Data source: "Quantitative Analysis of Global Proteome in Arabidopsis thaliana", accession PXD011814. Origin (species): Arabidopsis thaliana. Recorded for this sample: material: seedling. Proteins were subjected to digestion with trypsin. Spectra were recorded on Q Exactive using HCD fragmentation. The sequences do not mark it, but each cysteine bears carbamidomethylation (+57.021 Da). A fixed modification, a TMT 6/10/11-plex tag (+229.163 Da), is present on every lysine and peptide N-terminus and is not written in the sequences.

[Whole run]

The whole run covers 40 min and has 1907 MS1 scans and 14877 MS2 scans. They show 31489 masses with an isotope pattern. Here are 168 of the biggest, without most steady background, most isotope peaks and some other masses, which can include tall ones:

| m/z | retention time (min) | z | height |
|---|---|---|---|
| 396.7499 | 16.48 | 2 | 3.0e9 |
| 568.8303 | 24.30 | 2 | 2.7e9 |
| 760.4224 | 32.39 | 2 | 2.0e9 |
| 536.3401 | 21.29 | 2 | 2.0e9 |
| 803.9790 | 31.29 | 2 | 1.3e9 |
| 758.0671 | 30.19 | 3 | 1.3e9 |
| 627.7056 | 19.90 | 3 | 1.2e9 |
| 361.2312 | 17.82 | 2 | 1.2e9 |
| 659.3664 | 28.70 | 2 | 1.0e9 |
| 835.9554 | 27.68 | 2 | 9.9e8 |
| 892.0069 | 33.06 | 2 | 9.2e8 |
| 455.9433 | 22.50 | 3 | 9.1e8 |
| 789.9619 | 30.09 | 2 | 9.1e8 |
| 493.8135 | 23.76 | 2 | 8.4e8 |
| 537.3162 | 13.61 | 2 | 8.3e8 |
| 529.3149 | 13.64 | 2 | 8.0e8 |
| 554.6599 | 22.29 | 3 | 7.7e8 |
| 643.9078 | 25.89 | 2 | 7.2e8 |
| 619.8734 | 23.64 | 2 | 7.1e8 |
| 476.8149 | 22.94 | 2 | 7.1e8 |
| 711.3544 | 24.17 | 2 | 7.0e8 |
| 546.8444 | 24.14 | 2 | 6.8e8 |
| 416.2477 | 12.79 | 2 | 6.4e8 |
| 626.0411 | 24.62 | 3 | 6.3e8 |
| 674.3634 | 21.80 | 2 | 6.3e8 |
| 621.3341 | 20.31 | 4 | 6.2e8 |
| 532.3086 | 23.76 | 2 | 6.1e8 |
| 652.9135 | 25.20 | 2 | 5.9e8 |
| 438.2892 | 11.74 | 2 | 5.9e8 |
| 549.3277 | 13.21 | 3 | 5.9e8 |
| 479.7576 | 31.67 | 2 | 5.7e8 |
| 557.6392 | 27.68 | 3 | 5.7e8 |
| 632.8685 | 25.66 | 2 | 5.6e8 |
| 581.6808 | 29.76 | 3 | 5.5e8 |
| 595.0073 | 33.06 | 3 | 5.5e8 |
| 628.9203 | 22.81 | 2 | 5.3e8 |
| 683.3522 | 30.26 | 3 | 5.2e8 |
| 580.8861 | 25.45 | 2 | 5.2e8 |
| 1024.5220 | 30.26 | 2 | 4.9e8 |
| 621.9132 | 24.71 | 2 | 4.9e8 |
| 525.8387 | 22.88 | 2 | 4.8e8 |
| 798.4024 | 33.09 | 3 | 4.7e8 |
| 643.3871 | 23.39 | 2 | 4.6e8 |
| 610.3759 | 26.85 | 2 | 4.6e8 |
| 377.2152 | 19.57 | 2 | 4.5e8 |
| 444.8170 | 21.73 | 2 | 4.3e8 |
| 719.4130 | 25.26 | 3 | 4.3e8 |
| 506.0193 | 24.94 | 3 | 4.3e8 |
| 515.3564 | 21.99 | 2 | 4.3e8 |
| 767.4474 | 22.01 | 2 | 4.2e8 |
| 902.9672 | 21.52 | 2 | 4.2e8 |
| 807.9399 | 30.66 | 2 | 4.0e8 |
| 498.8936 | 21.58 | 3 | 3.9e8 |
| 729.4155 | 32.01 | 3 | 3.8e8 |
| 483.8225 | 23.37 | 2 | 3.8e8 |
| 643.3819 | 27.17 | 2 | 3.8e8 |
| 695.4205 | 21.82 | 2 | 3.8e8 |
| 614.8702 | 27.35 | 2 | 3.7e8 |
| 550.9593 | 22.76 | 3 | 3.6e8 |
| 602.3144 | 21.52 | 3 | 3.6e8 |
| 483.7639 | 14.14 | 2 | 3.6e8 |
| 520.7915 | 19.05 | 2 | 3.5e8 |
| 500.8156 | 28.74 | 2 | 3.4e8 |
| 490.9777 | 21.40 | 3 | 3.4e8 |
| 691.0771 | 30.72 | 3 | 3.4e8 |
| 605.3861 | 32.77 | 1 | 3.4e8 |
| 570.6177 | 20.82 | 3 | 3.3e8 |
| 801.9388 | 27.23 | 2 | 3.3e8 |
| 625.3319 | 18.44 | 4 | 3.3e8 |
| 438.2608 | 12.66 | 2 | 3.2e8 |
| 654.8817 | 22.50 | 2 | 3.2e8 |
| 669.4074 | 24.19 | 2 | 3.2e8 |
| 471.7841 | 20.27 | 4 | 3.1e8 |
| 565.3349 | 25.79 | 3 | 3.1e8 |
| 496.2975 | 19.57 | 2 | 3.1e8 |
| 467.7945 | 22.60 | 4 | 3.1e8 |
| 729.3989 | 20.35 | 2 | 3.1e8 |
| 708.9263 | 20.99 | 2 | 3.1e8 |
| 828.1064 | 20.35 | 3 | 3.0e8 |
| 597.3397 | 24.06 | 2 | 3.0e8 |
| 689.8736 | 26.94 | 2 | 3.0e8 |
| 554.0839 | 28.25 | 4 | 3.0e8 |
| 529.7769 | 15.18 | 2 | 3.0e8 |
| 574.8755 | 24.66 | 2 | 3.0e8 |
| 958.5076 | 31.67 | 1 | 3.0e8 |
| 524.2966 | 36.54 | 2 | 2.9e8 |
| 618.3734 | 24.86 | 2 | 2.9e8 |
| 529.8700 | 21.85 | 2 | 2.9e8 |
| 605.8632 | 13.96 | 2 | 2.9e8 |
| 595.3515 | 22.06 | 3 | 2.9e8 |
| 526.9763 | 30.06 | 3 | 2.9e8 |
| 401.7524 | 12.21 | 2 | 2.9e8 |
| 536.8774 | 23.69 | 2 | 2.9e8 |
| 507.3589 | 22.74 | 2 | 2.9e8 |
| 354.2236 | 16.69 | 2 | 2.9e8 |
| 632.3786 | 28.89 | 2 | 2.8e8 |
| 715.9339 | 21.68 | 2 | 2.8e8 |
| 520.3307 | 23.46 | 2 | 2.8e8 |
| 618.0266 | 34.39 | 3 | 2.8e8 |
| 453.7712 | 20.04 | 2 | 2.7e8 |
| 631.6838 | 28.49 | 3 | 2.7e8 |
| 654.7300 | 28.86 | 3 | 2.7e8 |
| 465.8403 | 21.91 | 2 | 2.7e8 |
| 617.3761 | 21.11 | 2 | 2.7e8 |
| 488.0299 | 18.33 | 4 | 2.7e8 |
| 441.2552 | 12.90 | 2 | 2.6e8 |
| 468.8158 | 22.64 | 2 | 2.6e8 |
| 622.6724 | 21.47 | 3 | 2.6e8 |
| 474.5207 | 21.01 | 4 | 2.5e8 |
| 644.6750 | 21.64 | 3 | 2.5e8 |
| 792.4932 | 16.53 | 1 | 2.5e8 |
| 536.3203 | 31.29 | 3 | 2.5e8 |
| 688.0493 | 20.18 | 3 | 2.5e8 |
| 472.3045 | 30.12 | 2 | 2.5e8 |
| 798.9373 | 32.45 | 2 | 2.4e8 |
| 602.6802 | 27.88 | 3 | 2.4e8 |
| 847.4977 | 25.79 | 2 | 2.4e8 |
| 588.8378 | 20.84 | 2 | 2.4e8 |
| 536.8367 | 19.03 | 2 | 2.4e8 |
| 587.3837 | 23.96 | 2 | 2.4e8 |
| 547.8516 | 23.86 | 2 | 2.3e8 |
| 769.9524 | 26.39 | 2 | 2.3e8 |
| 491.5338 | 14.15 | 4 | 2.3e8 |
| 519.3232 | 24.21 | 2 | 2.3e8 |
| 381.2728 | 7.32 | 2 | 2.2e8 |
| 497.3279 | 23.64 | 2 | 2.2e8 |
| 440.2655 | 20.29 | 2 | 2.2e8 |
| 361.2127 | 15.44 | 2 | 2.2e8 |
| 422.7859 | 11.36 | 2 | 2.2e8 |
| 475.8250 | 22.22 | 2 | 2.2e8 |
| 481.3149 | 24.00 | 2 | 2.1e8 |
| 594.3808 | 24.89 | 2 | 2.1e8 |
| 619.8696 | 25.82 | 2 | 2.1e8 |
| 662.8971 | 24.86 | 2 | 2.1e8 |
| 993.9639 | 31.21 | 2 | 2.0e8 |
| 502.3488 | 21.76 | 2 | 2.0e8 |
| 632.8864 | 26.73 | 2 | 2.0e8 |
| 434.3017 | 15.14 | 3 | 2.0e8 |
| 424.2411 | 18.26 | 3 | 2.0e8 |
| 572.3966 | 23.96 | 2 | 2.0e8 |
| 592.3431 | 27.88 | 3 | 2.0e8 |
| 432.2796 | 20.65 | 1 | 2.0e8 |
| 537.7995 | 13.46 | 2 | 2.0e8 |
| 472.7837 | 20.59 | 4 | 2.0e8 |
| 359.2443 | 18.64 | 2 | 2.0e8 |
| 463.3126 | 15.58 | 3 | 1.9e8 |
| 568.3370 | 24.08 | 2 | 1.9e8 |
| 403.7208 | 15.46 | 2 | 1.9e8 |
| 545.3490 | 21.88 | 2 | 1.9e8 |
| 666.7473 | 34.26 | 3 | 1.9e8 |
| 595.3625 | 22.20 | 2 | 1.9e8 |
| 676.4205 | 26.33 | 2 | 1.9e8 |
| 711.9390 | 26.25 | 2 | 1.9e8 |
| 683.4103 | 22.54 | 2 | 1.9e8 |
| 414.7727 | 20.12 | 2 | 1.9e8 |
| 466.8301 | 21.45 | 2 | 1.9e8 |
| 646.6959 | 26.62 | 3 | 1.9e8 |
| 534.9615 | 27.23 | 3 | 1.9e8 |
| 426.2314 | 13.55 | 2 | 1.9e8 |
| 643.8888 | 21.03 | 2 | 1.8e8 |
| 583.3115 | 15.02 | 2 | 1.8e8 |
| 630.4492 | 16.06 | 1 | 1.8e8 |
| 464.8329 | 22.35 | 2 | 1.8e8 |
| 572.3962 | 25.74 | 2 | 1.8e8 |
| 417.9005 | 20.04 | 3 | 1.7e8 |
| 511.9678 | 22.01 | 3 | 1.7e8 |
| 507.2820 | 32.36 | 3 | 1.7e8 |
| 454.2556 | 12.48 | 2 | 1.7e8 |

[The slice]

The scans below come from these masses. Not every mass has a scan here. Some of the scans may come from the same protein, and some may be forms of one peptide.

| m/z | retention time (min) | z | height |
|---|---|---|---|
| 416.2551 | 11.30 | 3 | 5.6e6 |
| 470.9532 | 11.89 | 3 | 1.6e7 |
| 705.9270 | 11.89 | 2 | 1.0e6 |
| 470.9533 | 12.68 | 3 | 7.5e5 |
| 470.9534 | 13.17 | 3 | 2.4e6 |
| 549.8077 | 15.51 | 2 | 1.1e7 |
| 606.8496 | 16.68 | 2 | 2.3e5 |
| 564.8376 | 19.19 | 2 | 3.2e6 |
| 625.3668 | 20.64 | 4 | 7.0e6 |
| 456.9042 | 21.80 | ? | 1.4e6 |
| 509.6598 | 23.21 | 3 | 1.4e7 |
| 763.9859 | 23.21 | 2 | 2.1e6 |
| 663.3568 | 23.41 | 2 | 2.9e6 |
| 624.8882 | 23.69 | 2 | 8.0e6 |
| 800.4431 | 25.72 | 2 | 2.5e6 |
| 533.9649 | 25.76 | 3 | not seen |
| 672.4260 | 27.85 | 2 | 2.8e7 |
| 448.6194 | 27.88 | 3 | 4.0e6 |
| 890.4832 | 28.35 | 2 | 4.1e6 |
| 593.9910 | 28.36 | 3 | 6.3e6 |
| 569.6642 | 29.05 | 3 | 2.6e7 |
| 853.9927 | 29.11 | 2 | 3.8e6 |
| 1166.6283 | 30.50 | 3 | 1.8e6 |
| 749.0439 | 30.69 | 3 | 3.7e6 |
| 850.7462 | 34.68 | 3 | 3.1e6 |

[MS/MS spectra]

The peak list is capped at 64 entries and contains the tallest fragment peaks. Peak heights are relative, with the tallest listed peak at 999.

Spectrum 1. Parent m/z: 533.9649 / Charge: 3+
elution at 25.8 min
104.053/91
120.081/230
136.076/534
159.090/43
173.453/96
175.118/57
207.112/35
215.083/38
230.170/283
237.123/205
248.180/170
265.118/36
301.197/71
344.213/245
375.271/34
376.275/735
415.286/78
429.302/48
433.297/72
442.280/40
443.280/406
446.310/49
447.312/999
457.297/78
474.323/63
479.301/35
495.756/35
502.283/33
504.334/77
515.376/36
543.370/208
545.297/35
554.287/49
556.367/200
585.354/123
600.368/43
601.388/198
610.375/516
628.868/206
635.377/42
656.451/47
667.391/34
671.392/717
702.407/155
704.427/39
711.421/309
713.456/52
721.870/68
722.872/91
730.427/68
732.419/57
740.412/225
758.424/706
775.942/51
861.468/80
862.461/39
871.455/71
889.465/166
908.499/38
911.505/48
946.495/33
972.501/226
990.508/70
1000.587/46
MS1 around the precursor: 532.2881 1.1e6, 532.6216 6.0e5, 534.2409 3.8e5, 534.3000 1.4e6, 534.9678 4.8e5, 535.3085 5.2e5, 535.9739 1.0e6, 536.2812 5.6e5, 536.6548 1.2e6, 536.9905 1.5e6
Assignments: 104.053 -> imm M, 136.076 -> imm Y, 230.170 -> intact tag, 237.123 -> TY-CO internal, 265.118 -> TY internal, 344.213 -> b1, 376.275 -> y1, 415.286 -> a2, 429.302 -> y2-H2O, 443.280 -> b2, 447.312 -> y2, 556.367 -> b3, 610.375 -> y3, 671.392 -> b4, 711.421 -> y4, 730.427 -> a5, 740.412 -> b5-H2O, 758.424 -> b5, 861.468 -> a6, 871.455 -> b6-H2O, 889.465 -> b6, 972.501 -> b7-H2O, 990.508 -> b7
Rank 1: NVIDSMTYAK
Estimated confidence: confident

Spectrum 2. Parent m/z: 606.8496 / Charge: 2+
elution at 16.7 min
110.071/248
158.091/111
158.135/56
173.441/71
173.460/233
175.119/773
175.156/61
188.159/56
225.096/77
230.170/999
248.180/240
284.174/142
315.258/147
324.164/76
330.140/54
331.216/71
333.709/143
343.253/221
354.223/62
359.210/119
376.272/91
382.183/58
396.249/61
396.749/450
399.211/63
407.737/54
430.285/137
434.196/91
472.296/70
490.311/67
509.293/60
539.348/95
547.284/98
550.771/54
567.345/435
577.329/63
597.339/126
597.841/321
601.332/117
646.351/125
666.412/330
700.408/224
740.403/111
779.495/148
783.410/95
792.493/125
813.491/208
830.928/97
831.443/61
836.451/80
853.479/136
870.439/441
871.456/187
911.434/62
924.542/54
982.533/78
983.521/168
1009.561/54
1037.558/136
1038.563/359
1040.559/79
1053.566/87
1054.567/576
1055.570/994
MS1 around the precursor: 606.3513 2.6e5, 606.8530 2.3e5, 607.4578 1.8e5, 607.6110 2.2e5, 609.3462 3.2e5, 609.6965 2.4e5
Assignments: 110.071 -> imm H, 158.091 -> y1-NH3, 175.119 -> y1, 230.170 -> intact tag, 315.258 -> a1, 324.164 -> SHV internal, 330.140 -> y3-NH3, 333.709 -> b4²⁺, 343.253 -> b1, 430.285 -> b2, 434.196 -> y4, 539.348 -> a3, 547.284 -> y5, 567.345 -> b3, 597.841 -> precursor-H2O²⁺, 646.351 -> y6, 666.412 -> b4, 779.495 -> b5, 783.410 -> y7, 870.439 -> y8
Rank 1: LSHVISGDR
Estimated confidence: confident

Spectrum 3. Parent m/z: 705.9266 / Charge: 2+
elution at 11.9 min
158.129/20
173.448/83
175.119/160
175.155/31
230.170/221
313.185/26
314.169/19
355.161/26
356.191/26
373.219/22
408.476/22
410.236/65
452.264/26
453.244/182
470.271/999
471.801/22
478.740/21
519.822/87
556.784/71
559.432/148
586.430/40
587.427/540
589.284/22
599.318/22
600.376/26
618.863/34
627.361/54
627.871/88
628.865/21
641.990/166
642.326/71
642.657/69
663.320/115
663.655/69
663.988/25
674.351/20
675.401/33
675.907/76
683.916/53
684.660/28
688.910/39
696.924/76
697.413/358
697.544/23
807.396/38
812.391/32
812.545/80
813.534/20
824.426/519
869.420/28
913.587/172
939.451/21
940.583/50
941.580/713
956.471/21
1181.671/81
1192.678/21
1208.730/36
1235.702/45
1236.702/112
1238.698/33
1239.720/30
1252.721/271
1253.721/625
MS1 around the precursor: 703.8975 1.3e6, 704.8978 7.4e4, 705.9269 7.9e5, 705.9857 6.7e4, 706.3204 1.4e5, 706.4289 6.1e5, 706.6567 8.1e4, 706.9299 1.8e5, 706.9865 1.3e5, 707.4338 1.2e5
Assignments: 175.119 -> y1, 230.170 -> intact tag, 355.161 -> PQE internal, 356.191 -> y3-NH3, 373.219 -> y3, 452.264 -> y4-H2O, 453.244 -> y4-NH3, 470.271 -> y4, 519.822 -> b5²⁺, 559.432 -> a1, 587.427 -> b1, 599.318 -> y5, 696.924 -> precursor-H2O²⁺, 697.413 -> precursor-NH3²⁺, 807.396 -> y7-NH3, 812.545 -> b3, 824.426 -> y7, 913.587 -> a4, 941.580 -> b4
Rank 1: KPQEPPTR
Estimated confidence: fairly confident

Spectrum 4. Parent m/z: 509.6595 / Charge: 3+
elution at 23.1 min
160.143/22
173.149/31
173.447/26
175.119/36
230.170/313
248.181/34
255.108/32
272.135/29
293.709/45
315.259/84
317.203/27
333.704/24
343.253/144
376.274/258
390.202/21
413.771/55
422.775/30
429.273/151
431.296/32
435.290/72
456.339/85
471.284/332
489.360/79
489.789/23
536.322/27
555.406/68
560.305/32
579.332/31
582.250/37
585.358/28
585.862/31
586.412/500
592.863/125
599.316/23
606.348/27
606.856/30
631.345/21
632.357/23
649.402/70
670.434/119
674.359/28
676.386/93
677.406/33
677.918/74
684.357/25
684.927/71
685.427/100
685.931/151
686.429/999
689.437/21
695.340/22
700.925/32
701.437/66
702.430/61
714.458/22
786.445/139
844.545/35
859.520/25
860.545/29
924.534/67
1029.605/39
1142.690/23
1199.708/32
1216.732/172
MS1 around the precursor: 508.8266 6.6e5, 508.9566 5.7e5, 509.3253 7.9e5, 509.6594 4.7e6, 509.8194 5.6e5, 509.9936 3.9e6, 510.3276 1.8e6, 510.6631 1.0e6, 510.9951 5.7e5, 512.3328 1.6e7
Assignments: 230.170 -> intact tag, 293.709 -> y3²⁺, 315.259 -> a1, 343.253 -> b1, 376.274 -> y1, 413.771 -> b5²⁺, 429.273 -> y5²⁺, 456.339 -> b2, 471.284 -> b6²⁺, 489.360 -> y2, 536.322 -> y7²⁺, 555.406 -> b3, 586.412 -> y3, 592.863 -> y8²⁺, 670.434 -> b4, 701.437 -> y4, 924.534 -> b6-NH3
Rank 1: ILVDRDPIK
Estimated confidence: confident

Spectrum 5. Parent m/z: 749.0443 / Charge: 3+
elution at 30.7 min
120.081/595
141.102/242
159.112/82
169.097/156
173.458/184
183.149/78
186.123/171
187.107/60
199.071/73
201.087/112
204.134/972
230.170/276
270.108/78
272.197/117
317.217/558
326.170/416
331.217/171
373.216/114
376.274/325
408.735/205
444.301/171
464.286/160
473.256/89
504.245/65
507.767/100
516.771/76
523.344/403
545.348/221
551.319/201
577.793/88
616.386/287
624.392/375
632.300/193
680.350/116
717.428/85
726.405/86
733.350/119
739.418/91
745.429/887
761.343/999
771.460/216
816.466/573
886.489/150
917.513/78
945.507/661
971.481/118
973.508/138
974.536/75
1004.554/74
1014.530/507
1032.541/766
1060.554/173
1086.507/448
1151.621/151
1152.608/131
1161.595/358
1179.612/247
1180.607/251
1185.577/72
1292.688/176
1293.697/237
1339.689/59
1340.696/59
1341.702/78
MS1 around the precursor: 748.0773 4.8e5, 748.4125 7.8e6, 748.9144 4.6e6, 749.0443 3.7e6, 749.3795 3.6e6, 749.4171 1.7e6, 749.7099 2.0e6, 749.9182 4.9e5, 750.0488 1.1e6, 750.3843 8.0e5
Assignments: 120.081 -> imm F, 230.170 -> intact tag, 326.170 -> PLD internal, 376.274 -> y1, 504.245 -> b2, 523.344 -> y2, 624.392 -> y3, 632.300 -> b3, 733.350 -> a4, 761.343 -> b4, 771.460 -> y4, 886.489 -> y5, 971.481 -> b6, 973.508 -> y6, 1060.554 -> y7, 1086.507 -> b7, 1185.577 -> b8
Rank 1: NCQEPLDVSSDFTFK
Estimated confidence: confident

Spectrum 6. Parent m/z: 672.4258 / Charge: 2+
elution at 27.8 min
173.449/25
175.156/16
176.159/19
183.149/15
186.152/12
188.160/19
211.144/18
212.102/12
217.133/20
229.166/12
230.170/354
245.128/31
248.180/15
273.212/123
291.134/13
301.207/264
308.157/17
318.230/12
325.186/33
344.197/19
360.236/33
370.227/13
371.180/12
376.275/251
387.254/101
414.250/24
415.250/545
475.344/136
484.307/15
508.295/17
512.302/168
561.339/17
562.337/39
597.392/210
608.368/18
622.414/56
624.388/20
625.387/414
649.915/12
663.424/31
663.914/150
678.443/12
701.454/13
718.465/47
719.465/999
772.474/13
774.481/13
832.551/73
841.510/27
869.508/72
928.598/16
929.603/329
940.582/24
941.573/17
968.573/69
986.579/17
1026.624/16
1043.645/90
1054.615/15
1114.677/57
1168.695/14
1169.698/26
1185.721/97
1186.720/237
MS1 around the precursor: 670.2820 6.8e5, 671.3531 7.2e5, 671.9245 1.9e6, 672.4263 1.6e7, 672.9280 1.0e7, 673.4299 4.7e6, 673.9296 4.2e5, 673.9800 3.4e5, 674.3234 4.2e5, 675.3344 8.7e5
Assignments: 183.149 -> PL-CO internal, 211.144 -> PL internal, 212.102 -> NP internal, 217.133 -> PF-CO internal, 230.170 -> intact tag, 245.128 -> PF internal, 273.212 -> a1, 301.207 -> b1, 325.186 -> NPL internal, 344.197 -> PFV internal, 360.236 -> y4²⁺, 376.275 -> y1, 387.254 -> a2, 415.250 -> b2, 475.344 -> y2, 484.307 -> a3, 512.302 -> b3, 597.392 -> a4, 622.414 -> y3, 625.387 -> b4, 663.424 -> precursor-H2O²⁺, 663.914 -> precursor-NH3²⁺, 701.454 -> y4-H2O, 719.465 -> y4, 832.551 -> y5, 841.510 -> a6, 869.508 -> b6, 929.603 -> y6, 940.582 -> a7, 968.573 -> b7, 1026.624 -> y7-NH3, 1043.645 -> y7
Rank 1: ANPLPFVK
Estimated confidence: confident

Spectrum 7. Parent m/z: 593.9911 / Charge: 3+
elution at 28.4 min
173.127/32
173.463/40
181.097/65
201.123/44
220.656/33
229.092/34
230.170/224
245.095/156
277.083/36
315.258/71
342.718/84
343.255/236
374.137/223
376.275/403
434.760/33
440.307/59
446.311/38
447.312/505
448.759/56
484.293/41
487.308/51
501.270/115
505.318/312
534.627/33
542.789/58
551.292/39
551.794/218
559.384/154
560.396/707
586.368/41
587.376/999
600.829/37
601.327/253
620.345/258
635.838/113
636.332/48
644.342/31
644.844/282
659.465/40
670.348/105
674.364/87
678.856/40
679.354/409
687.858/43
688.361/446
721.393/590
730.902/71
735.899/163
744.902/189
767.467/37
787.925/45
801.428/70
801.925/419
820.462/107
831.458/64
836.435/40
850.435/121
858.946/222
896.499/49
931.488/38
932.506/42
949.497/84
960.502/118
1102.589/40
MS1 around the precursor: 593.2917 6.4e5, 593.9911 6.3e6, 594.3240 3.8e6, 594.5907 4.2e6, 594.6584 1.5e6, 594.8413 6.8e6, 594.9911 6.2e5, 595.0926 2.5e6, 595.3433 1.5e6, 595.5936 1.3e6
Assignments: 230.170 -> intact tag, 315.258 -> a1, 343.255 -> b1, 374.137 -> PM(ox)E internal, 376.275 -> y1, 440.307 -> b2, 487.308 -> y2-H2O, 505.318 -> y2, 559.384 -> a3, 587.376 -> b3, 620.345 -> y3, 721.393 -> y4, 767.467 -> b5-CH4SO, 820.462 -> y5, 831.458 -> b5, 931.488 -> y6-H2O, 932.506 -> a6, 949.497 -> y6, 960.502 -> b6
Rank 1: IPFPM(ox)EVTDEK
Estimated confidence: confident

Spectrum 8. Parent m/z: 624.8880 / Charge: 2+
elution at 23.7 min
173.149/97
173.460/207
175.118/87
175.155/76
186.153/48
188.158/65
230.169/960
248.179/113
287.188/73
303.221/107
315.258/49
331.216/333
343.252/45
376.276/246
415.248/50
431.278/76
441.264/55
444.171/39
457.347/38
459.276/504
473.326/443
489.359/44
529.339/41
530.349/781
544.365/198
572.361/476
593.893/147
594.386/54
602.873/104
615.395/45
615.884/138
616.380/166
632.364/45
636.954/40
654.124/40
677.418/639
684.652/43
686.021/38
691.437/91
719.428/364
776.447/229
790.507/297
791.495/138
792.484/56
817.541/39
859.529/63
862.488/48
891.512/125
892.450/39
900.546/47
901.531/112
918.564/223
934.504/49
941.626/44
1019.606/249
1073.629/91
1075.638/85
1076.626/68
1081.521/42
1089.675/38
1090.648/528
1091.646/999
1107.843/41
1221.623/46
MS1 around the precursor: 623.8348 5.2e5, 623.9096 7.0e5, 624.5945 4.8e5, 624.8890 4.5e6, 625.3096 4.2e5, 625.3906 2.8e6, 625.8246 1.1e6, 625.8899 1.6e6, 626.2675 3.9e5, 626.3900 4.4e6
Assignments: 230.169 -> intact tag, 303.221 -> a1, 331.216 -> b1, 376.276 -> y1, 431.278 -> a2, 441.264 -> b2-H2O, 459.276 -> b2, 473.326 -> y2, 530.349 -> y3, 544.365 -> a3, 572.361 -> b3, 615.884 -> precursor-H2O²⁺, 616.380 -> precursor-NH3²⁺, 677.418 -> y4, 691.437 -> a4, 719.428 -> b4, 776.447 -> b5, 790.507 -> y5, 901.531 -> y6-NH3, 918.564 -> y6
Rank 1: TQLFGPK
Estimated confidence: confident

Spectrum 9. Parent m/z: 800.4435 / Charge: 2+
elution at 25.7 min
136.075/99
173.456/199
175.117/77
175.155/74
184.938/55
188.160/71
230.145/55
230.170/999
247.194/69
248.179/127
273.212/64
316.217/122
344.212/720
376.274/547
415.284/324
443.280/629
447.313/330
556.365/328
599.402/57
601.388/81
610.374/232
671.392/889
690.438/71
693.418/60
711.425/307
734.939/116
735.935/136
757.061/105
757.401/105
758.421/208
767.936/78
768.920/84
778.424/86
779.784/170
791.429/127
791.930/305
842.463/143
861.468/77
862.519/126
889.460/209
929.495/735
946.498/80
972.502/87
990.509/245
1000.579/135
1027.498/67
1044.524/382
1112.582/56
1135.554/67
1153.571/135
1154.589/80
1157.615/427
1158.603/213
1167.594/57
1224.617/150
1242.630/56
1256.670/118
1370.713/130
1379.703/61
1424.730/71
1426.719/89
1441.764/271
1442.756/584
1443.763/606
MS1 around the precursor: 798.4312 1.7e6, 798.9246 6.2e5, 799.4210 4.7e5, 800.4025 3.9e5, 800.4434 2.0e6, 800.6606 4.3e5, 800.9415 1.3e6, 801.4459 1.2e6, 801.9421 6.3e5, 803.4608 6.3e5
Same neutral mass as scan 1, in a different charge state and at about the same time. Recurring here: scan 1's b4, b5, b6, b7, y1, y2, y3 and y4.
Assignments: 136.075 -> imm Y, 230.170 -> intact tag, 316.217 -> a1, 344.212 -> b1, 376.274 -> y1, 415.284 -> a2, 443.280 -> b2, 447.313 -> y2, 556.365 -> b3, 610.374 -> y3, 671.392 -> b4, 693.418 -> y4-H2O, 711.425 -> y4, 758.421 -> b5, 791.429 -> precursor-H2O²⁺, 791.930 -> precursor-NH3²⁺, 842.463 -> y5, 861.468 -> a6, 889.460 -> b6, 929.495 -> y6, 972.502 -> b7-H2O, 990.509 -> b7, 1027.498 -> y7-NH3, 1044.524 -> y7, 1135.554 -> b8-H2O, 1153.571 -> b8, 1157.615 -> y8, 1224.617 -> b9, 1256.670 -> y9
Rank 1: NVIDSMTYAK
Estimated confidence: confident

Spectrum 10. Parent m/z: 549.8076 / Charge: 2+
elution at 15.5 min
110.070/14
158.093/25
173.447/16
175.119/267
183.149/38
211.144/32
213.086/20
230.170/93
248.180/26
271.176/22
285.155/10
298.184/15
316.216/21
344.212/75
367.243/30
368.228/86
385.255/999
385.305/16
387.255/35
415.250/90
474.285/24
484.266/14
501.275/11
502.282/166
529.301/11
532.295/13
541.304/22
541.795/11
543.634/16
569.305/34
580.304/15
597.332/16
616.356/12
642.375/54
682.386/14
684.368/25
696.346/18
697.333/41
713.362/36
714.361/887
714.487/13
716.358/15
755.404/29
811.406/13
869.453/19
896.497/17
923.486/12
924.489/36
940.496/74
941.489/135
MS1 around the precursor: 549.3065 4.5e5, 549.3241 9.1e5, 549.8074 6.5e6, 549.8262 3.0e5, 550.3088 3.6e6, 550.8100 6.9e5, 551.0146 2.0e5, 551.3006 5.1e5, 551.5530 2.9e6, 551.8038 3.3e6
Assignments: 158.093 -> y1-NH3, 175.119 -> y1, 183.149 -> PL-CO internal, 211.144 -> PL internal, 213.086 -> PD internal, 230.170 -> intact tag, 271.176 -> y2-NH3, 316.216 -> a1, 344.212 -> b1, 367.243 -> y3-H2O, 368.228 -> y3-NH3, 385.255 -> y3, 387.255 -> a2, 415.250 -> b2, 474.285 -> a3, 484.266 -> b3-H2O, 502.282 -> b3, 580.304 -> y5-NH3, 597.332 -> y5, 684.368 -> y6, 696.346 -> b5-H2O, 697.333 -> b5-NH3, 714.361 -> b5, 755.404 -> y7, 811.406 -> b6, 896.497 -> a7, 924.489 -> b7
Rank 1: NASPDPLR
Estimated confidence: confident

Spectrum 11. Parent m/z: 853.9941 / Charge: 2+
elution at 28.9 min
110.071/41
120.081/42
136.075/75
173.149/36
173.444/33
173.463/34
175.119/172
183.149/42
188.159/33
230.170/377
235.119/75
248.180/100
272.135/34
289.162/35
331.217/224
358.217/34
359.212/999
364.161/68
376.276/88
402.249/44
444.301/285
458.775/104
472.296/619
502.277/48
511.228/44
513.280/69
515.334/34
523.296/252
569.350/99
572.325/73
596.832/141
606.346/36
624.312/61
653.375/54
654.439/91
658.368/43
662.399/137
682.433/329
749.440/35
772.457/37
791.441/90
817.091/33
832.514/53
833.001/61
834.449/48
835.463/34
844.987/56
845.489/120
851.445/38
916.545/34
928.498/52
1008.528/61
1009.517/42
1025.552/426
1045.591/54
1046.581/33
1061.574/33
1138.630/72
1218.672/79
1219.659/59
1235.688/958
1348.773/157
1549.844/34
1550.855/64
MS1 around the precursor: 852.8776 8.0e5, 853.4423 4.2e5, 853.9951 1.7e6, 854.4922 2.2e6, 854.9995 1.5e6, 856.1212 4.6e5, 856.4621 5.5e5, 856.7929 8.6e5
Assignments: 110.071 -> imm H, 120.081 -> imm F, 175.119 -> y1, 230.170 -> intact tag, 235.119 -> PH internal, 272.135 -> y2-NH3, 289.162 -> y2, 331.217 -> a1, 359.212 -> b1, 364.161 -> PHE internal, 402.249 -> y3, 444.301 -> a2, 458.775 -> b6²⁺, 472.296 -> b2, 511.228 -> PHEF internal, 513.280 -> y8²⁺, 515.334 -> y4, 523.296 -> b7²⁺, 569.350 -> b3, 596.832 -> b8²⁺, 624.312 -> PHEFI internal, 653.375 -> b9²⁺, 654.439 -> a4, 662.399 -> y5, 682.433 -> b4, 791.441 -> y6, 844.987 -> precursor-H2O²⁺, 916.545 -> b6, 928.498 -> y7, 1008.528 -> y8-NH3, 1025.552 -> y8, 1045.591 -> b7, 1138.630 -> y9, 1218.672 -> y10-NH3, 1235.688 -> y10, 1348.773 -> y11
Rank 1: EIPLPHEFILNR
Estimated confidence: confident

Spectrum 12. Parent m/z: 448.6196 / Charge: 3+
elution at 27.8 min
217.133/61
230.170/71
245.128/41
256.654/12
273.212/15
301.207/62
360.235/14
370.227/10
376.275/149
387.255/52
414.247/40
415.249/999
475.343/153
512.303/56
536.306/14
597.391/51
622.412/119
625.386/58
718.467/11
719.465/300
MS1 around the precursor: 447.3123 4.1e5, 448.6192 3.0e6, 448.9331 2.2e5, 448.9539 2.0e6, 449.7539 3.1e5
The same neutral mass as scan 6, in a different charge state and at about the same time. Shared peaks include that scan's b2, b3, b4, y1, y2, y3, y4 and y4²⁺.
Assignments: 217.133 -> PF-CO internal, 230.170 -> intact tag, 245.128 -> PF internal, 273.212 -> a1, 301.207 -> b1, 360.235 -> y4²⁺, 376.275 -> y1, 387.255 -> a2, 415.249 -> b2, 475.343 -> y2, 512.303 -> b3, 597.391 -> a4, 622.412 -> y3, 625.386 -> b4, 719.465 -> y4
Rank 1: ANPLPFVK
Estimated confidence: confident

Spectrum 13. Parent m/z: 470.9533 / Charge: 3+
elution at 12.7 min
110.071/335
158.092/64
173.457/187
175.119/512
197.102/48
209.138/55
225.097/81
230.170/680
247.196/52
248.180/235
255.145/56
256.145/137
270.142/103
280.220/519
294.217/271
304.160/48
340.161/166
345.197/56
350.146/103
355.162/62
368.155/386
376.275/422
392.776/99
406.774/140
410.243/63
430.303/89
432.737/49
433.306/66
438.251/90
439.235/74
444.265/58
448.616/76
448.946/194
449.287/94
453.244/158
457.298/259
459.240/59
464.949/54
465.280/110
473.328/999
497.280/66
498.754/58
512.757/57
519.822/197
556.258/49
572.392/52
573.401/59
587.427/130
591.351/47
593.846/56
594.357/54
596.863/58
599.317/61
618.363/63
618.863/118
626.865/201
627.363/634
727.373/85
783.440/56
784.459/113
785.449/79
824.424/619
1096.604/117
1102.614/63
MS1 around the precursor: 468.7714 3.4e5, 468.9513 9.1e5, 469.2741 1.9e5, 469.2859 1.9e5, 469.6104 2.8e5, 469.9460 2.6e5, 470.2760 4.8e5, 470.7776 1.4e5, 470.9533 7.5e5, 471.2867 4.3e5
Same neutral mass as scan 3, in a different charge state. Shared peaks include that scan's b1, b5²⁺, y1, y5 and y7.
Assignments: 158.092 -> y1-NH3, 175.119 -> y1, 230.170 -> intact tag, 294.217 -> b1²⁺, 355.162 -> PQE internal, 406.774 -> b3²⁺, 453.244 -> y4-NH3, 464.949 -> precursor-H2O³⁺, 465.280 -> precursor-NH3³⁺, 519.822 -> b5²⁺, 587.427 -> b1, 599.317 -> y5, 618.863 -> b7²⁺, 727.373 -> y6, 824.424 -> y7
Rank 1: KPQEPPTR
Estimated confidence: confident

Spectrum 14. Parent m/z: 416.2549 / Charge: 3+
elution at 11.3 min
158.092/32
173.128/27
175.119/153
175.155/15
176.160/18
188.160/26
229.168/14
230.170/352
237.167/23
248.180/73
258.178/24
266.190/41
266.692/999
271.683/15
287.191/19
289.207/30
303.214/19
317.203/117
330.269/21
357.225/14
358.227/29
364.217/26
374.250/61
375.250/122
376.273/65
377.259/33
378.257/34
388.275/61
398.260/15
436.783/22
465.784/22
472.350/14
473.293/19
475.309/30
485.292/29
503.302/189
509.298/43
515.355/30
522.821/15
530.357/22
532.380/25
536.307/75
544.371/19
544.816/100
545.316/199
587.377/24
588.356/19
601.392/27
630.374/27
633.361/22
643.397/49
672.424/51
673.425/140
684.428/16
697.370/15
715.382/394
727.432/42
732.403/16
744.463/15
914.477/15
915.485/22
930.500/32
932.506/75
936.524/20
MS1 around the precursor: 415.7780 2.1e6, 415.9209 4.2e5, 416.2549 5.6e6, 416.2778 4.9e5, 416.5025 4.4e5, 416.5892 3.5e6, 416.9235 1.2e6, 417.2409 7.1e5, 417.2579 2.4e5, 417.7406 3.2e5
Assignments: 158.092 -> y1-NH3, 175.119 -> y1, 230.170 -> intact tag, 258.178 -> y2-NH3²⁺, 266.692 -> y2²⁺, 289.207 -> a1, 317.203 -> b1, 364.217 -> y4-NH3²⁺, 388.275 -> a2, 398.260 -> b2-H2O, 465.784 -> y6²⁺, 473.293 -> DK internal, 475.309 -> a3, 485.292 -> b3-H2O, 503.302 -> b3, 515.355 -> y2-NH3, 532.380 -> y2, 630.374 -> y3-NH3, 697.370 -> b5-H2O, 715.382 -> b5, 727.432 -> y4-NH3, 744.463 -> y4
Rank 1: SVSPDKR
Estimated confidence: doubtful

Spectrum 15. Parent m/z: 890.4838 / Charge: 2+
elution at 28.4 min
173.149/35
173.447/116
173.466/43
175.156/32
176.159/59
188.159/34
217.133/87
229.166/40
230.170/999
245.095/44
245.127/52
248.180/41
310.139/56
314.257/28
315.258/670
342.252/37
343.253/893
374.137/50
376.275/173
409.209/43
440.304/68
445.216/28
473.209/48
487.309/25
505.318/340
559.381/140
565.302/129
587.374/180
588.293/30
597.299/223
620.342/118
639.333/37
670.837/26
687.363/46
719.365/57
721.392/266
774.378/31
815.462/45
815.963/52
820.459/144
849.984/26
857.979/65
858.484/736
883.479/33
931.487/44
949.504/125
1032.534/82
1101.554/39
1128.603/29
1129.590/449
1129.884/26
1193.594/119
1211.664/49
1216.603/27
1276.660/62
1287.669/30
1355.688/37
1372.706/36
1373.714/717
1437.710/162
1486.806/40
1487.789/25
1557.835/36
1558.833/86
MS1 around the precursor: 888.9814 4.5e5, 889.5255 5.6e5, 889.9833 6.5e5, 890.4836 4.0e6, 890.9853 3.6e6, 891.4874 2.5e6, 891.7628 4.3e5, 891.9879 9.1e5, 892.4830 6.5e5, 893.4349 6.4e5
The same neutral mass as scan 7, at another charge and at about the same time. The peaks in common include that scan's b2, b3, y1, y2, y3, y4, y5 and y6.
Assignments: 217.133 -> PF-CO internal, 230.170 -> intact tag, 245.095 -> PM(ox) internal, 245.127 -> PF internal, 315.258 -> a1, 343.253 -> b1, 374.137 -> PM(ox)E internal, 376.275 -> y1, 440.304 -> b2, 473.209 -> PM(ox)EV internal, 487.309 -> y2-H2O, 505.318 -> y2, 559.381 -> a3, 565.302 -> y8-CH4SO²⁺, 587.374 -> b3, 588.293 -> y8-H2O²⁺, 597.299 -> y8²⁺, 620.342 -> y3, 670.837 -> y9²⁺, 687.363 -> y10-CH4SO²⁺, 719.365 -> y10²⁺, 721.392 -> y4, 820.459 -> y5, 858.484 -> precursor-CH4SO²⁺, 931.487 -> y6-H2O, 949.504 -> y6, 1032.534 -> y7-CH4SO, 1129.590 -> y8-CH4SO, 1193.594 -> y8, 1276.660 -> y9-CH4SO, 1373.714 -> y10-CH4SO, 1437.710 -> y10
Rank 1: IPFPM(ox)EVTDEK
Estimated confidence: confident

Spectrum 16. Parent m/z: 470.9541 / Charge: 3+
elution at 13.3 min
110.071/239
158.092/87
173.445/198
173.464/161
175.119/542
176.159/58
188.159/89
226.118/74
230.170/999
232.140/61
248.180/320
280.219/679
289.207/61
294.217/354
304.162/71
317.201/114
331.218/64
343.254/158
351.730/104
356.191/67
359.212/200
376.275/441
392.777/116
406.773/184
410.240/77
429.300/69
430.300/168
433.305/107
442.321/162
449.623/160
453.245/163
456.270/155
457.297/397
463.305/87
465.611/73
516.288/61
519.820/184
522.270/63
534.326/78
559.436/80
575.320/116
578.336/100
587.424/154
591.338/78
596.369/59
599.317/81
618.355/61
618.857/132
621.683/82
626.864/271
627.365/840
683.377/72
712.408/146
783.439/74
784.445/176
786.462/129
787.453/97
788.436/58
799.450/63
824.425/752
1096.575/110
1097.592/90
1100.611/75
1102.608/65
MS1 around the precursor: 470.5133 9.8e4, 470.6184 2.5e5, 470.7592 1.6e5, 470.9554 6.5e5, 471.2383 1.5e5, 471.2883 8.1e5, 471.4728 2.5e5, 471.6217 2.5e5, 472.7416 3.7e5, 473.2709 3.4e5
The same neutral mass as scan 3, in a different charge state. The peaks in common include scan 3's b1, b5²⁺, y1, y5 and y7.
Assignments: 158.092 -> y1-NH3, 175.119 -> y1, 230.170 -> intact tag, 294.217 -> b1²⁺, 356.191 -> y3-NH3, 406.773 -> b3²⁺, 453.245 -> y4-NH3, 519.820 -> b5²⁺, 559.436 -> a1, 587.424 -> b1, 599.317 -> y5, 824.425 -> y7
Rank 1: KPQEPPTR
Estimated confidence: fairly confident

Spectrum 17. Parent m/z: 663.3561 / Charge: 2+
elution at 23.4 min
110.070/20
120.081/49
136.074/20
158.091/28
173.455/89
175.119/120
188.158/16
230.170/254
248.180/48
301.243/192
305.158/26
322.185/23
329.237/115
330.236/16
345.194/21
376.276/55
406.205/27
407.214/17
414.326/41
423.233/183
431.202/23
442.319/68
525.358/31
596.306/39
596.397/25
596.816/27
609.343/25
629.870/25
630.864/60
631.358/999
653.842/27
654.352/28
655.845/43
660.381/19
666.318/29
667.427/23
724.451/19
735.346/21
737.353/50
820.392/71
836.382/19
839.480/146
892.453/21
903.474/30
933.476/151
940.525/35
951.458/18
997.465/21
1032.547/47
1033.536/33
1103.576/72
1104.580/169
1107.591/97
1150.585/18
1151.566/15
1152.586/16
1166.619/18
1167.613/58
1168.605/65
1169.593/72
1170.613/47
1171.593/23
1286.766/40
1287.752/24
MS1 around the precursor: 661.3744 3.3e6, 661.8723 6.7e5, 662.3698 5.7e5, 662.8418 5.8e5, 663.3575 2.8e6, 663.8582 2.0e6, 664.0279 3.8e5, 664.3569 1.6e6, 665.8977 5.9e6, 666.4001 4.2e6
Assignments: 120.081 -> imm F, 158.091 -> y1-NH3, 175.119 -> y1, 230.170 -> intact tag, 301.243 -> a1, 305.158 -> y2-NH3, 322.185 -> y2, 329.237 -> b1, 406.205 -> y3-NH3, 414.326 -> a2, 423.233 -> y3, 442.319 -> b2, 525.358 -> b3-CH4SO, 596.397 -> b4-CH4SO, 631.358 -> precursor-CH4SO²⁺, 654.352 -> precursor-H2O²⁺, 660.381 -> b4, 666.318 -> y6, 667.427 -> b5-CH4SO, 724.451 -> b6-CH4SO, 737.353 -> y7, 820.392 -> y8-CH4SO, 839.480 -> b7-CH4SO, 903.474 -> b7, 933.476 -> y9-CH4SO, 940.525 -> b8-CH4SO, 997.465 -> y9
Rank 1: VLM(ox)AAGDTFR
Estimated confidence: confident

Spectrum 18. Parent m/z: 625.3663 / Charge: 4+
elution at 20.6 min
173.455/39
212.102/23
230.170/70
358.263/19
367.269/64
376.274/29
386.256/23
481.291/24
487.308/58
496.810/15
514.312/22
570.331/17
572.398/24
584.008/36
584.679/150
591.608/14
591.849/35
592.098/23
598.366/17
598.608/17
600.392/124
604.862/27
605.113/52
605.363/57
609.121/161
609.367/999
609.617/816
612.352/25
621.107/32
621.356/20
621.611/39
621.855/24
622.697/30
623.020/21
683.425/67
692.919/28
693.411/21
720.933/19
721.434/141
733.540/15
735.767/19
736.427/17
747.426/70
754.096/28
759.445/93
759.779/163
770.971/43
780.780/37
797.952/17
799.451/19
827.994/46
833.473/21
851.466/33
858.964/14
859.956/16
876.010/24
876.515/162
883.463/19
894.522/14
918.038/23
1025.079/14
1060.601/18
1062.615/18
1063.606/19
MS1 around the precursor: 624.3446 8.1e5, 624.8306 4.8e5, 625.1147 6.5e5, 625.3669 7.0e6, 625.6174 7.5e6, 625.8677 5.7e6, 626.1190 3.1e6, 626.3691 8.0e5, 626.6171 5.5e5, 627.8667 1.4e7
Assignments: no assignments
Rank 1: no peptide assigned

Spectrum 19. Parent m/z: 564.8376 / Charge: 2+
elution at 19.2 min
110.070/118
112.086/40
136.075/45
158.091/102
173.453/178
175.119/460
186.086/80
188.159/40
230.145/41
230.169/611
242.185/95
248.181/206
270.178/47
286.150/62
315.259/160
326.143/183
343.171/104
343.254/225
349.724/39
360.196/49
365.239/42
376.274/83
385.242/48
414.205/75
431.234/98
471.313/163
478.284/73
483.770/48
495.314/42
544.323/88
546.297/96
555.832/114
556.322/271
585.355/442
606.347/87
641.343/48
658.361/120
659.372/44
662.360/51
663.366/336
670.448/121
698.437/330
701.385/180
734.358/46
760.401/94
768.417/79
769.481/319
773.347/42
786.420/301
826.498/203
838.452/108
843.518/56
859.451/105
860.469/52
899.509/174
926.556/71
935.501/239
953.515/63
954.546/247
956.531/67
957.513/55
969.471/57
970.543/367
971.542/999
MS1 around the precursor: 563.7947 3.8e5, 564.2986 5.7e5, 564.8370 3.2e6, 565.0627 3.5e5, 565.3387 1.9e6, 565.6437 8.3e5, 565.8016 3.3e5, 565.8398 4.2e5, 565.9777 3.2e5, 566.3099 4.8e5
Assignments: 112.086 -> imm R-NH3, 158.091 -> y1-NH3, 175.119 -> y1, 186.086 -> GQ internal, 230.169 -> intact tag, 286.150 -> y2-NH3, 315.259 -> a1, 343.171 -> y3-NH3, 343.254 -> b1, 360.196 -> y3, 414.205 -> y4-NH3, 431.234 -> y4, 471.313 -> b2, 544.323 -> y5, 555.832 -> precursor-H2O²⁺, 556.322 -> precursor-NH3²⁺, 585.355 -> b3, 641.343 -> y6-NH3, 658.361 -> y6, 670.448 -> a4, 698.437 -> b4, 769.481 -> b5, 786.420 -> y7, 826.498 -> b6, 926.556 -> a7, 954.546 -> b7
Rank 1: LQNLAGQR
Estimated confidence: confident
Likely interfering peptide: TFQGPPHGIQVER [z=3] - 478.284 -> b2, 606.347 -> b3, 663.366 -> b4, 838.452 -> y7, 935.501 -> y8

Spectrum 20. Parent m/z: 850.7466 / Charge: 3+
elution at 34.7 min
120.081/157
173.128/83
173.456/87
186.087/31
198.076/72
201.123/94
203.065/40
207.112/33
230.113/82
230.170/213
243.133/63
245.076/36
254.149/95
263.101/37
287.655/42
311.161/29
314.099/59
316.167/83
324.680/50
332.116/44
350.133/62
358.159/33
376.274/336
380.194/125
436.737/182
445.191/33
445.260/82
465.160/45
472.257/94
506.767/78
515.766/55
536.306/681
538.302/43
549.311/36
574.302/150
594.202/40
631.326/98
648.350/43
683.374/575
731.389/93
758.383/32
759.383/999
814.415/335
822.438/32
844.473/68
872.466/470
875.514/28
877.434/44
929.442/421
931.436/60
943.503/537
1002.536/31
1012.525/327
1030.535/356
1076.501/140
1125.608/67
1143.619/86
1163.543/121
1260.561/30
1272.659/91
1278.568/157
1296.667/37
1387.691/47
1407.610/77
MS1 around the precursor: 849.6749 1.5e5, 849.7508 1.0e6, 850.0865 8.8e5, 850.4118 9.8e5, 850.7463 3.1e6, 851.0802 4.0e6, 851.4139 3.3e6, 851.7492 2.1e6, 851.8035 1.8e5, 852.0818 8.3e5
Assignments: 120.081 -> imm F, 173.128 -> SL-CO internal, 186.087 -> GQ internal, 201.123 -> SL internal, 203.065 -> DS internal, 230.170 -> intact tag, 243.133 -> LE internal, 245.076 -> ED internal, 263.101 -> FD internal, 350.133 -> DSF internal, 358.159 -> LED internal, 376.274 -> y1, 445.191 -> SLED internal, 445.260 -> b2, 465.160 -> DSFD internal, 536.306 -> y2, 574.302 -> b3, 631.326 -> b4, 683.374 -> y3, 731.389 -> a5, 759.383 -> b5, 814.415 -> y4, 844.473 -> a6, 872.466 -> b6, 929.442 -> y5, 943.503 -> b7, 1002.536 -> a8, 1012.525 -> b8-H2O, 1030.535 -> b8, 1076.501 -> y6, 1125.608 -> b9-H2O, 1143.619 -> b9, 1163.543 -> y7, 1260.561 -> y8-H2O, 1272.659 -> b10, 1278.568 -> y8, 1387.691 -> b11, 1407.610 -> y9
Rank 1: SQEGQLASLEDSFDMFCK
Estimated confidence: confident

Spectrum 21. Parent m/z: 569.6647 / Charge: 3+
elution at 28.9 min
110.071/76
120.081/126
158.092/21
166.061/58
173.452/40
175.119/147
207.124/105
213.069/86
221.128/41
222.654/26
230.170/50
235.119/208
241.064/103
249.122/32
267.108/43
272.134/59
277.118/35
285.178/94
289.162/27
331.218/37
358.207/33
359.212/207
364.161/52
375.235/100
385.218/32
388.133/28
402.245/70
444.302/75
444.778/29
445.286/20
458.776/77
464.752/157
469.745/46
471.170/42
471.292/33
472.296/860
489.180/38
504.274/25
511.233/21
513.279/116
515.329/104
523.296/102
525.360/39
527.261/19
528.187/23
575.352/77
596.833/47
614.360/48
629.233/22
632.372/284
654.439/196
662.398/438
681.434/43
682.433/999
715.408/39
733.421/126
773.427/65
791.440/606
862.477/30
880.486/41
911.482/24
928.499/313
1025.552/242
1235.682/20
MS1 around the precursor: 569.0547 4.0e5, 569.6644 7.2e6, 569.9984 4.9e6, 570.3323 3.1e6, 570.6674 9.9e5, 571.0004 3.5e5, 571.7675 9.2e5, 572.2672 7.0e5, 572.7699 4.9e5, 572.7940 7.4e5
The same neutral mass as scan 11, in a different charge state and at about the same time. The peaks in common include that scan's y3, y4, y5, y6, y7, y8, y8²⁺ and y10.
Assignments: 110.071 -> imm H, 120.081 -> imm F, 158.092 -> y1-NH3, 175.119 -> y1, 207.124 -> PH-CO internal, 230.170 -> intact tag, 235.119 -> PH internal, 249.122 -> EF-CO internal, 267.108 -> HE internal, 272.134 -> y2-NH3, 277.118 -> EF internal, 289.162 -> y2, 331.218 -> a1, 359.212 -> b1, 364.161 -> PHE internal, 385.218 -> y3-NH3, 402.245 -> y3, 444.302 -> a2, 458.776 -> b6²⁺, 464.752 -> y7²⁺, 472.296 -> b2, 504.274 -> y8-H2O²⁺, 511.233 -> PHEF internal, 513.279 -> y8²⁺, 515.329 -> y4, 523.296 -> b7²⁺, 527.261 -> HEFI internal, 596.833 -> b8²⁺, 654.439 -> a4, 662.398 -> y5, 682.433 -> b4, 773.427 -> y6-H2O, 791.440 -> y6, 928.499 -> y7, 1025.552 -> y8, 1235.682 -> y10
Rank 1: EIPLPHEFILNR
Estimated confidence: confident

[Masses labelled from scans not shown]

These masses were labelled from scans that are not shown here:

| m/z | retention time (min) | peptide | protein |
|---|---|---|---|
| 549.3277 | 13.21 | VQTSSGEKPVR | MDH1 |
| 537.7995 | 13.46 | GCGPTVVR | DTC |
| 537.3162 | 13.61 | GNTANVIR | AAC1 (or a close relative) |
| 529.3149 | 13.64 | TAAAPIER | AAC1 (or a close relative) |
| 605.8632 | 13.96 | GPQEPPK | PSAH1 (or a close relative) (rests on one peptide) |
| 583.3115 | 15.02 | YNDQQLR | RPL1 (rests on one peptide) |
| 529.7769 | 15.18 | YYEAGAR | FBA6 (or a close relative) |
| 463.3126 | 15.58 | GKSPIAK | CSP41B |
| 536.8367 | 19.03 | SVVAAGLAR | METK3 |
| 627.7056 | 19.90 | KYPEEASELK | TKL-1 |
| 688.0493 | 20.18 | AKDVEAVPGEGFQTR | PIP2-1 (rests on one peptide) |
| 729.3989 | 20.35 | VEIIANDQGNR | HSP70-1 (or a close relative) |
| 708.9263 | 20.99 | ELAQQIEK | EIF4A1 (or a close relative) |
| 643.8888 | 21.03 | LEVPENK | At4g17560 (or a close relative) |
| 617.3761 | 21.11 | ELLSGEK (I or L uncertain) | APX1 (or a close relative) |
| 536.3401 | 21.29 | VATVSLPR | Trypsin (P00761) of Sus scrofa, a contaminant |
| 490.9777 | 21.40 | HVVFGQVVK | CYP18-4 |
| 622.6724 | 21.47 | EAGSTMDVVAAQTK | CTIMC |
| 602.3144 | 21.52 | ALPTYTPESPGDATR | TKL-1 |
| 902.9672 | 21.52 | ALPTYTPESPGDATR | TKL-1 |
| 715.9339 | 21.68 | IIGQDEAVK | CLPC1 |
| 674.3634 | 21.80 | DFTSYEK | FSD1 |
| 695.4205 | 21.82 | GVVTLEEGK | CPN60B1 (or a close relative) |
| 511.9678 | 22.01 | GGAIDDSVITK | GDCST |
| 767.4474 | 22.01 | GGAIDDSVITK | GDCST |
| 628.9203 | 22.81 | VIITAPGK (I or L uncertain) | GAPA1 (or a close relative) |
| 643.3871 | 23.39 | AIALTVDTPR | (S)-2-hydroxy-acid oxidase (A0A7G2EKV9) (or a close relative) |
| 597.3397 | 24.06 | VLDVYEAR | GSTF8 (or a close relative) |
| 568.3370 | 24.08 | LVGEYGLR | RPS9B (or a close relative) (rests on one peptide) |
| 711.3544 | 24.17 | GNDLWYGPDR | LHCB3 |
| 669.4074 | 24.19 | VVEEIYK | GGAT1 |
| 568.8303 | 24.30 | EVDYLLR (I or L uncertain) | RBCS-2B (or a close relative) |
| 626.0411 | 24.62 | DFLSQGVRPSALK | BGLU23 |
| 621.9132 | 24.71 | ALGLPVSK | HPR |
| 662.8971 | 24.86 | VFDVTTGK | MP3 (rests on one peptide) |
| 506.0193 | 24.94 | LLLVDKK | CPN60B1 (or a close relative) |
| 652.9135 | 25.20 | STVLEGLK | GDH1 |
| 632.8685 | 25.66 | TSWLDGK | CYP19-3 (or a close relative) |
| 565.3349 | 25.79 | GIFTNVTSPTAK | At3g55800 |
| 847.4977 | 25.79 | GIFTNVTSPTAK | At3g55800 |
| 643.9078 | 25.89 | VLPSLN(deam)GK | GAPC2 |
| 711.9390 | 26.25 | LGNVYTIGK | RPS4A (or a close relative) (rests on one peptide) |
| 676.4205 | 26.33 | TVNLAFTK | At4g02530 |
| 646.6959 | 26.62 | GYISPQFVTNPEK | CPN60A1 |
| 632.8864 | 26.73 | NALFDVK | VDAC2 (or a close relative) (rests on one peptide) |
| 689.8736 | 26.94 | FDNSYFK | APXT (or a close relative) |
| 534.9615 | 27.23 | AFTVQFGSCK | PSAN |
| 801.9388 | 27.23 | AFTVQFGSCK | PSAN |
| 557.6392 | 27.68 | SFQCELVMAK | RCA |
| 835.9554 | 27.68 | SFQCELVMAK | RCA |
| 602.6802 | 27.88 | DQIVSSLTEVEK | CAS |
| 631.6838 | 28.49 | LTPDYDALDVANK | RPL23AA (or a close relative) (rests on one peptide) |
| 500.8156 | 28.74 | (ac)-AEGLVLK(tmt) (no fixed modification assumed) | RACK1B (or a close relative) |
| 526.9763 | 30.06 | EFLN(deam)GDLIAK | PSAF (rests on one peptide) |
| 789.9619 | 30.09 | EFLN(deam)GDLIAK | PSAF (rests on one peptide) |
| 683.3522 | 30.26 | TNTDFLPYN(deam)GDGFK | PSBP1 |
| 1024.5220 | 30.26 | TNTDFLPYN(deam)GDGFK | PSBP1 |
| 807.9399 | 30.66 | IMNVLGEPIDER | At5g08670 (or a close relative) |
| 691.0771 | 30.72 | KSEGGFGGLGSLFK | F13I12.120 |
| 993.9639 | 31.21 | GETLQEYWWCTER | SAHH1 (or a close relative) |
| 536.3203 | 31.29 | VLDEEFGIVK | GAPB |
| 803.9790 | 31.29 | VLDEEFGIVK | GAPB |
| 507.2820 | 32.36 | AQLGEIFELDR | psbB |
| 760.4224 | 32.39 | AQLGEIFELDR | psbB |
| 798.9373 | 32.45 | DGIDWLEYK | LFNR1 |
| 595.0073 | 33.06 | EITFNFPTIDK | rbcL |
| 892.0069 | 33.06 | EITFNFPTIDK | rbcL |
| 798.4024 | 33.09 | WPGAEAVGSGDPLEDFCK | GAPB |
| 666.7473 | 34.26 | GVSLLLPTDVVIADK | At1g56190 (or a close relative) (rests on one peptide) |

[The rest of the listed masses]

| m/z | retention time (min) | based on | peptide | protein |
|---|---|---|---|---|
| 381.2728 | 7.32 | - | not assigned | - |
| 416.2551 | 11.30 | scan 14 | SVSPDKR (only a guess) | GLUTRBP, if the peptide is right |
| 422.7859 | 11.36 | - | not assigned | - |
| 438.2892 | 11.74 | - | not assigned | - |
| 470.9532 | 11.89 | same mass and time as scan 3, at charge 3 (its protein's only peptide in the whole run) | KPQEPPTR | IF3-2 (rests on one peptide) |
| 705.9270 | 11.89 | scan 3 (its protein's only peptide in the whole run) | KPQEPPTR | IF3-2 (rests on one peptide) |
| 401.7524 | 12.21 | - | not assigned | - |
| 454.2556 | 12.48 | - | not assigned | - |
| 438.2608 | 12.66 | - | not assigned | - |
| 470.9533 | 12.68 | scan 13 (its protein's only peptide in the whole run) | KPQEPPTR | IF3-2 (rests on one peptide) |
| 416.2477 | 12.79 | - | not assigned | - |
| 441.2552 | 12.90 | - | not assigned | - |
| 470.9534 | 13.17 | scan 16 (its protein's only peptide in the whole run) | KPQEPPTR | IF3-2 (rests on one peptide) |
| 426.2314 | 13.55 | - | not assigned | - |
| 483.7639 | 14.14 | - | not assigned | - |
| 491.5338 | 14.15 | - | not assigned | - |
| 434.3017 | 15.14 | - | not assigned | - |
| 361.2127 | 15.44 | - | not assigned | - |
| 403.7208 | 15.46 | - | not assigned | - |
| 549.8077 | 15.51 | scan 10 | NASPDPLR | GLUTRBP |
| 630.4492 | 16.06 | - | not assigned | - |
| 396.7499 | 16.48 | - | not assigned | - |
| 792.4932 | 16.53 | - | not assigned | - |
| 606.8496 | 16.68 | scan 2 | LSHVISGDR | HEXO3 |
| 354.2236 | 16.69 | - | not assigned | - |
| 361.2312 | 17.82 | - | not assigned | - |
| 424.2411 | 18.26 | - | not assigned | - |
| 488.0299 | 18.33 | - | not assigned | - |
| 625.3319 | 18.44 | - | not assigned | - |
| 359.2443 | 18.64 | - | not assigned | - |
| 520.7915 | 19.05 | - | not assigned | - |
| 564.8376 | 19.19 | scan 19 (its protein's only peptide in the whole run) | LQNLAGQR | NAP1;1 (rests on one peptide) |
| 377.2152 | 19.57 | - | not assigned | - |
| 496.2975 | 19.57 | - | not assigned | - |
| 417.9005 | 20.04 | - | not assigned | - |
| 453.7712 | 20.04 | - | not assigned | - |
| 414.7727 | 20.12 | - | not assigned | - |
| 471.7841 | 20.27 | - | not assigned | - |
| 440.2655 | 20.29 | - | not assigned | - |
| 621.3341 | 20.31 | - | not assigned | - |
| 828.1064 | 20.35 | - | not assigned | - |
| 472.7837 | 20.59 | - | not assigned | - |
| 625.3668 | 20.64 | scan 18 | not assigned | - |
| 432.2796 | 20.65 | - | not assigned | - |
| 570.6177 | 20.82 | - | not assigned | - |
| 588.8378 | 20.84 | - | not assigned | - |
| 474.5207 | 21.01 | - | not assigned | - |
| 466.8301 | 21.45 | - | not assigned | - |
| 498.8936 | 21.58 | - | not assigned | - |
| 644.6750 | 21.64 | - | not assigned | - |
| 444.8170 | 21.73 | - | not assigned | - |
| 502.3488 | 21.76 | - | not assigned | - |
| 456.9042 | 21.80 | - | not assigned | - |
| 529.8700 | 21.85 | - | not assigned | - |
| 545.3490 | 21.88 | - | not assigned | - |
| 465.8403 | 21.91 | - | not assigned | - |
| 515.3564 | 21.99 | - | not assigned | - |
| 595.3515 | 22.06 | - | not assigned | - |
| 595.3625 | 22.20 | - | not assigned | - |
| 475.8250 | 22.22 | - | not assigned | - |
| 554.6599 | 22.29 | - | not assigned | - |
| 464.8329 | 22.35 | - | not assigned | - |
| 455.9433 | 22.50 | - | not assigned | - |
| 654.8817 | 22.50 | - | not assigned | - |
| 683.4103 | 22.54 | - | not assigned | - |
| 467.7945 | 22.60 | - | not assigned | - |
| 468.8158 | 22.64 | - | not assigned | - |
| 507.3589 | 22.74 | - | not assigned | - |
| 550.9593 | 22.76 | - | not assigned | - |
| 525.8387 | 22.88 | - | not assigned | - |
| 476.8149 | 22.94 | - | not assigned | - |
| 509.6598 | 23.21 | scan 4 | ILVDRDPIK | psaA |
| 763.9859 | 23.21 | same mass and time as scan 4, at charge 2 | ILVDRDPIK | psaA |
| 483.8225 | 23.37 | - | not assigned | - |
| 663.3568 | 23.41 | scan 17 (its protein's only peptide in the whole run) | VLM(ox)AAGDTFR | CPFTSY (rests on one peptide) |
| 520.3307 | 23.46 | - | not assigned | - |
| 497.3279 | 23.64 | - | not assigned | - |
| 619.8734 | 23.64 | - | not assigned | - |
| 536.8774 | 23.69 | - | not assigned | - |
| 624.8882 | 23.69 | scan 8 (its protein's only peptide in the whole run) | TQLFGPK | ASA2 (rests on one peptide) |
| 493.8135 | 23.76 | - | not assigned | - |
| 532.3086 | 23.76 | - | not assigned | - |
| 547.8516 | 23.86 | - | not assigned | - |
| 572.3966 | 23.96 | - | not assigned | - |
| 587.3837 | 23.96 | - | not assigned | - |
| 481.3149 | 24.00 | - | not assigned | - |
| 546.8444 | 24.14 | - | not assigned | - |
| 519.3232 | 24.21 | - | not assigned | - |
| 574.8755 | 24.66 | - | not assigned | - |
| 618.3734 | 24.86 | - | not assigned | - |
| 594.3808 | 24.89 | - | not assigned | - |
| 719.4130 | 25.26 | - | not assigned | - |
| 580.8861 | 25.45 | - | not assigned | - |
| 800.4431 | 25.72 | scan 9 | NVIDSMTYAK | HEXO3 |
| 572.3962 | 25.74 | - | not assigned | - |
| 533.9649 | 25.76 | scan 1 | NVIDSMTYAK | HEXO3 |
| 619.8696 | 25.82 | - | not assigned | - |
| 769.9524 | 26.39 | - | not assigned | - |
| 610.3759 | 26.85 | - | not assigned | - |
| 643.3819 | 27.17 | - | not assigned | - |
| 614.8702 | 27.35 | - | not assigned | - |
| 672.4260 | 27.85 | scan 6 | ANPLPFVK | SOT16 |
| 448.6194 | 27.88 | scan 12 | ANPLPFVK | SOT16 |
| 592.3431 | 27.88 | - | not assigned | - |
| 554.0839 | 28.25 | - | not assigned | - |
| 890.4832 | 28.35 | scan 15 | IPFPM(ox)EVTDEK | GLUTRBP |
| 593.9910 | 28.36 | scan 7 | IPFPM(ox)EVTDEK | GLUTRBP |
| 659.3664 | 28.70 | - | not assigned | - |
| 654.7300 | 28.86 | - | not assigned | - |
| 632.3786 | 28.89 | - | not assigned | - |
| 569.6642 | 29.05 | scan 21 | EIPLPHEFILNR | psaA |
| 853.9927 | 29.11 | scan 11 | EIPLPHEFILNR | psaA |
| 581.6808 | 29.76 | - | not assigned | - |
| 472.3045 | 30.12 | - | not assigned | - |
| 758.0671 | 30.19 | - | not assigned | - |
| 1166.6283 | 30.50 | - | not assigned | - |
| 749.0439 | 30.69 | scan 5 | NCQEPLDVSSDFTFK | HEXO3 |
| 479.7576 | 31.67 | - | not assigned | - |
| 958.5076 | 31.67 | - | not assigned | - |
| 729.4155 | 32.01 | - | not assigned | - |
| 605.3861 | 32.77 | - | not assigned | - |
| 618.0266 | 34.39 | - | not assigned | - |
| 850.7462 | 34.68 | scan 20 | SQEGQLASLEDSFDMFCK | SOT16 |
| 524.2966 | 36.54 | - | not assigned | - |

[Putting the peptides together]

- Scans 1, 2, 5 and 9: 3 peptides of Beta-hexosaminidase 3 (HEXO3, Q8L7S6). These scans cover residues 83-91, 203-212 and 291-305 of its 535 residues.
- Scans 4, 11 and 21: 2 peptides of Photosystem I P700 chlorophyll a apoprotein A1 (psaA, P56766). These scans cover residues 12-20 and 233-244 of its 750 residues.
- Scans 6, 12 and 20: 2 peptides of Cytosolic sulfotransferase 16 (SOT16, Q9C9D0). These scans cover residues 183-200 and 236-243 of its 338 residues.
- Scans 7, 10 and 15: 2 peptides of Glutamyl-tRNA reductase-binding protein, chloroplastic (GLUTRBP, Q9LU39). These scans cover residues 194-201 and 261-271 of its 317 residues. Scan 14 may belong here too.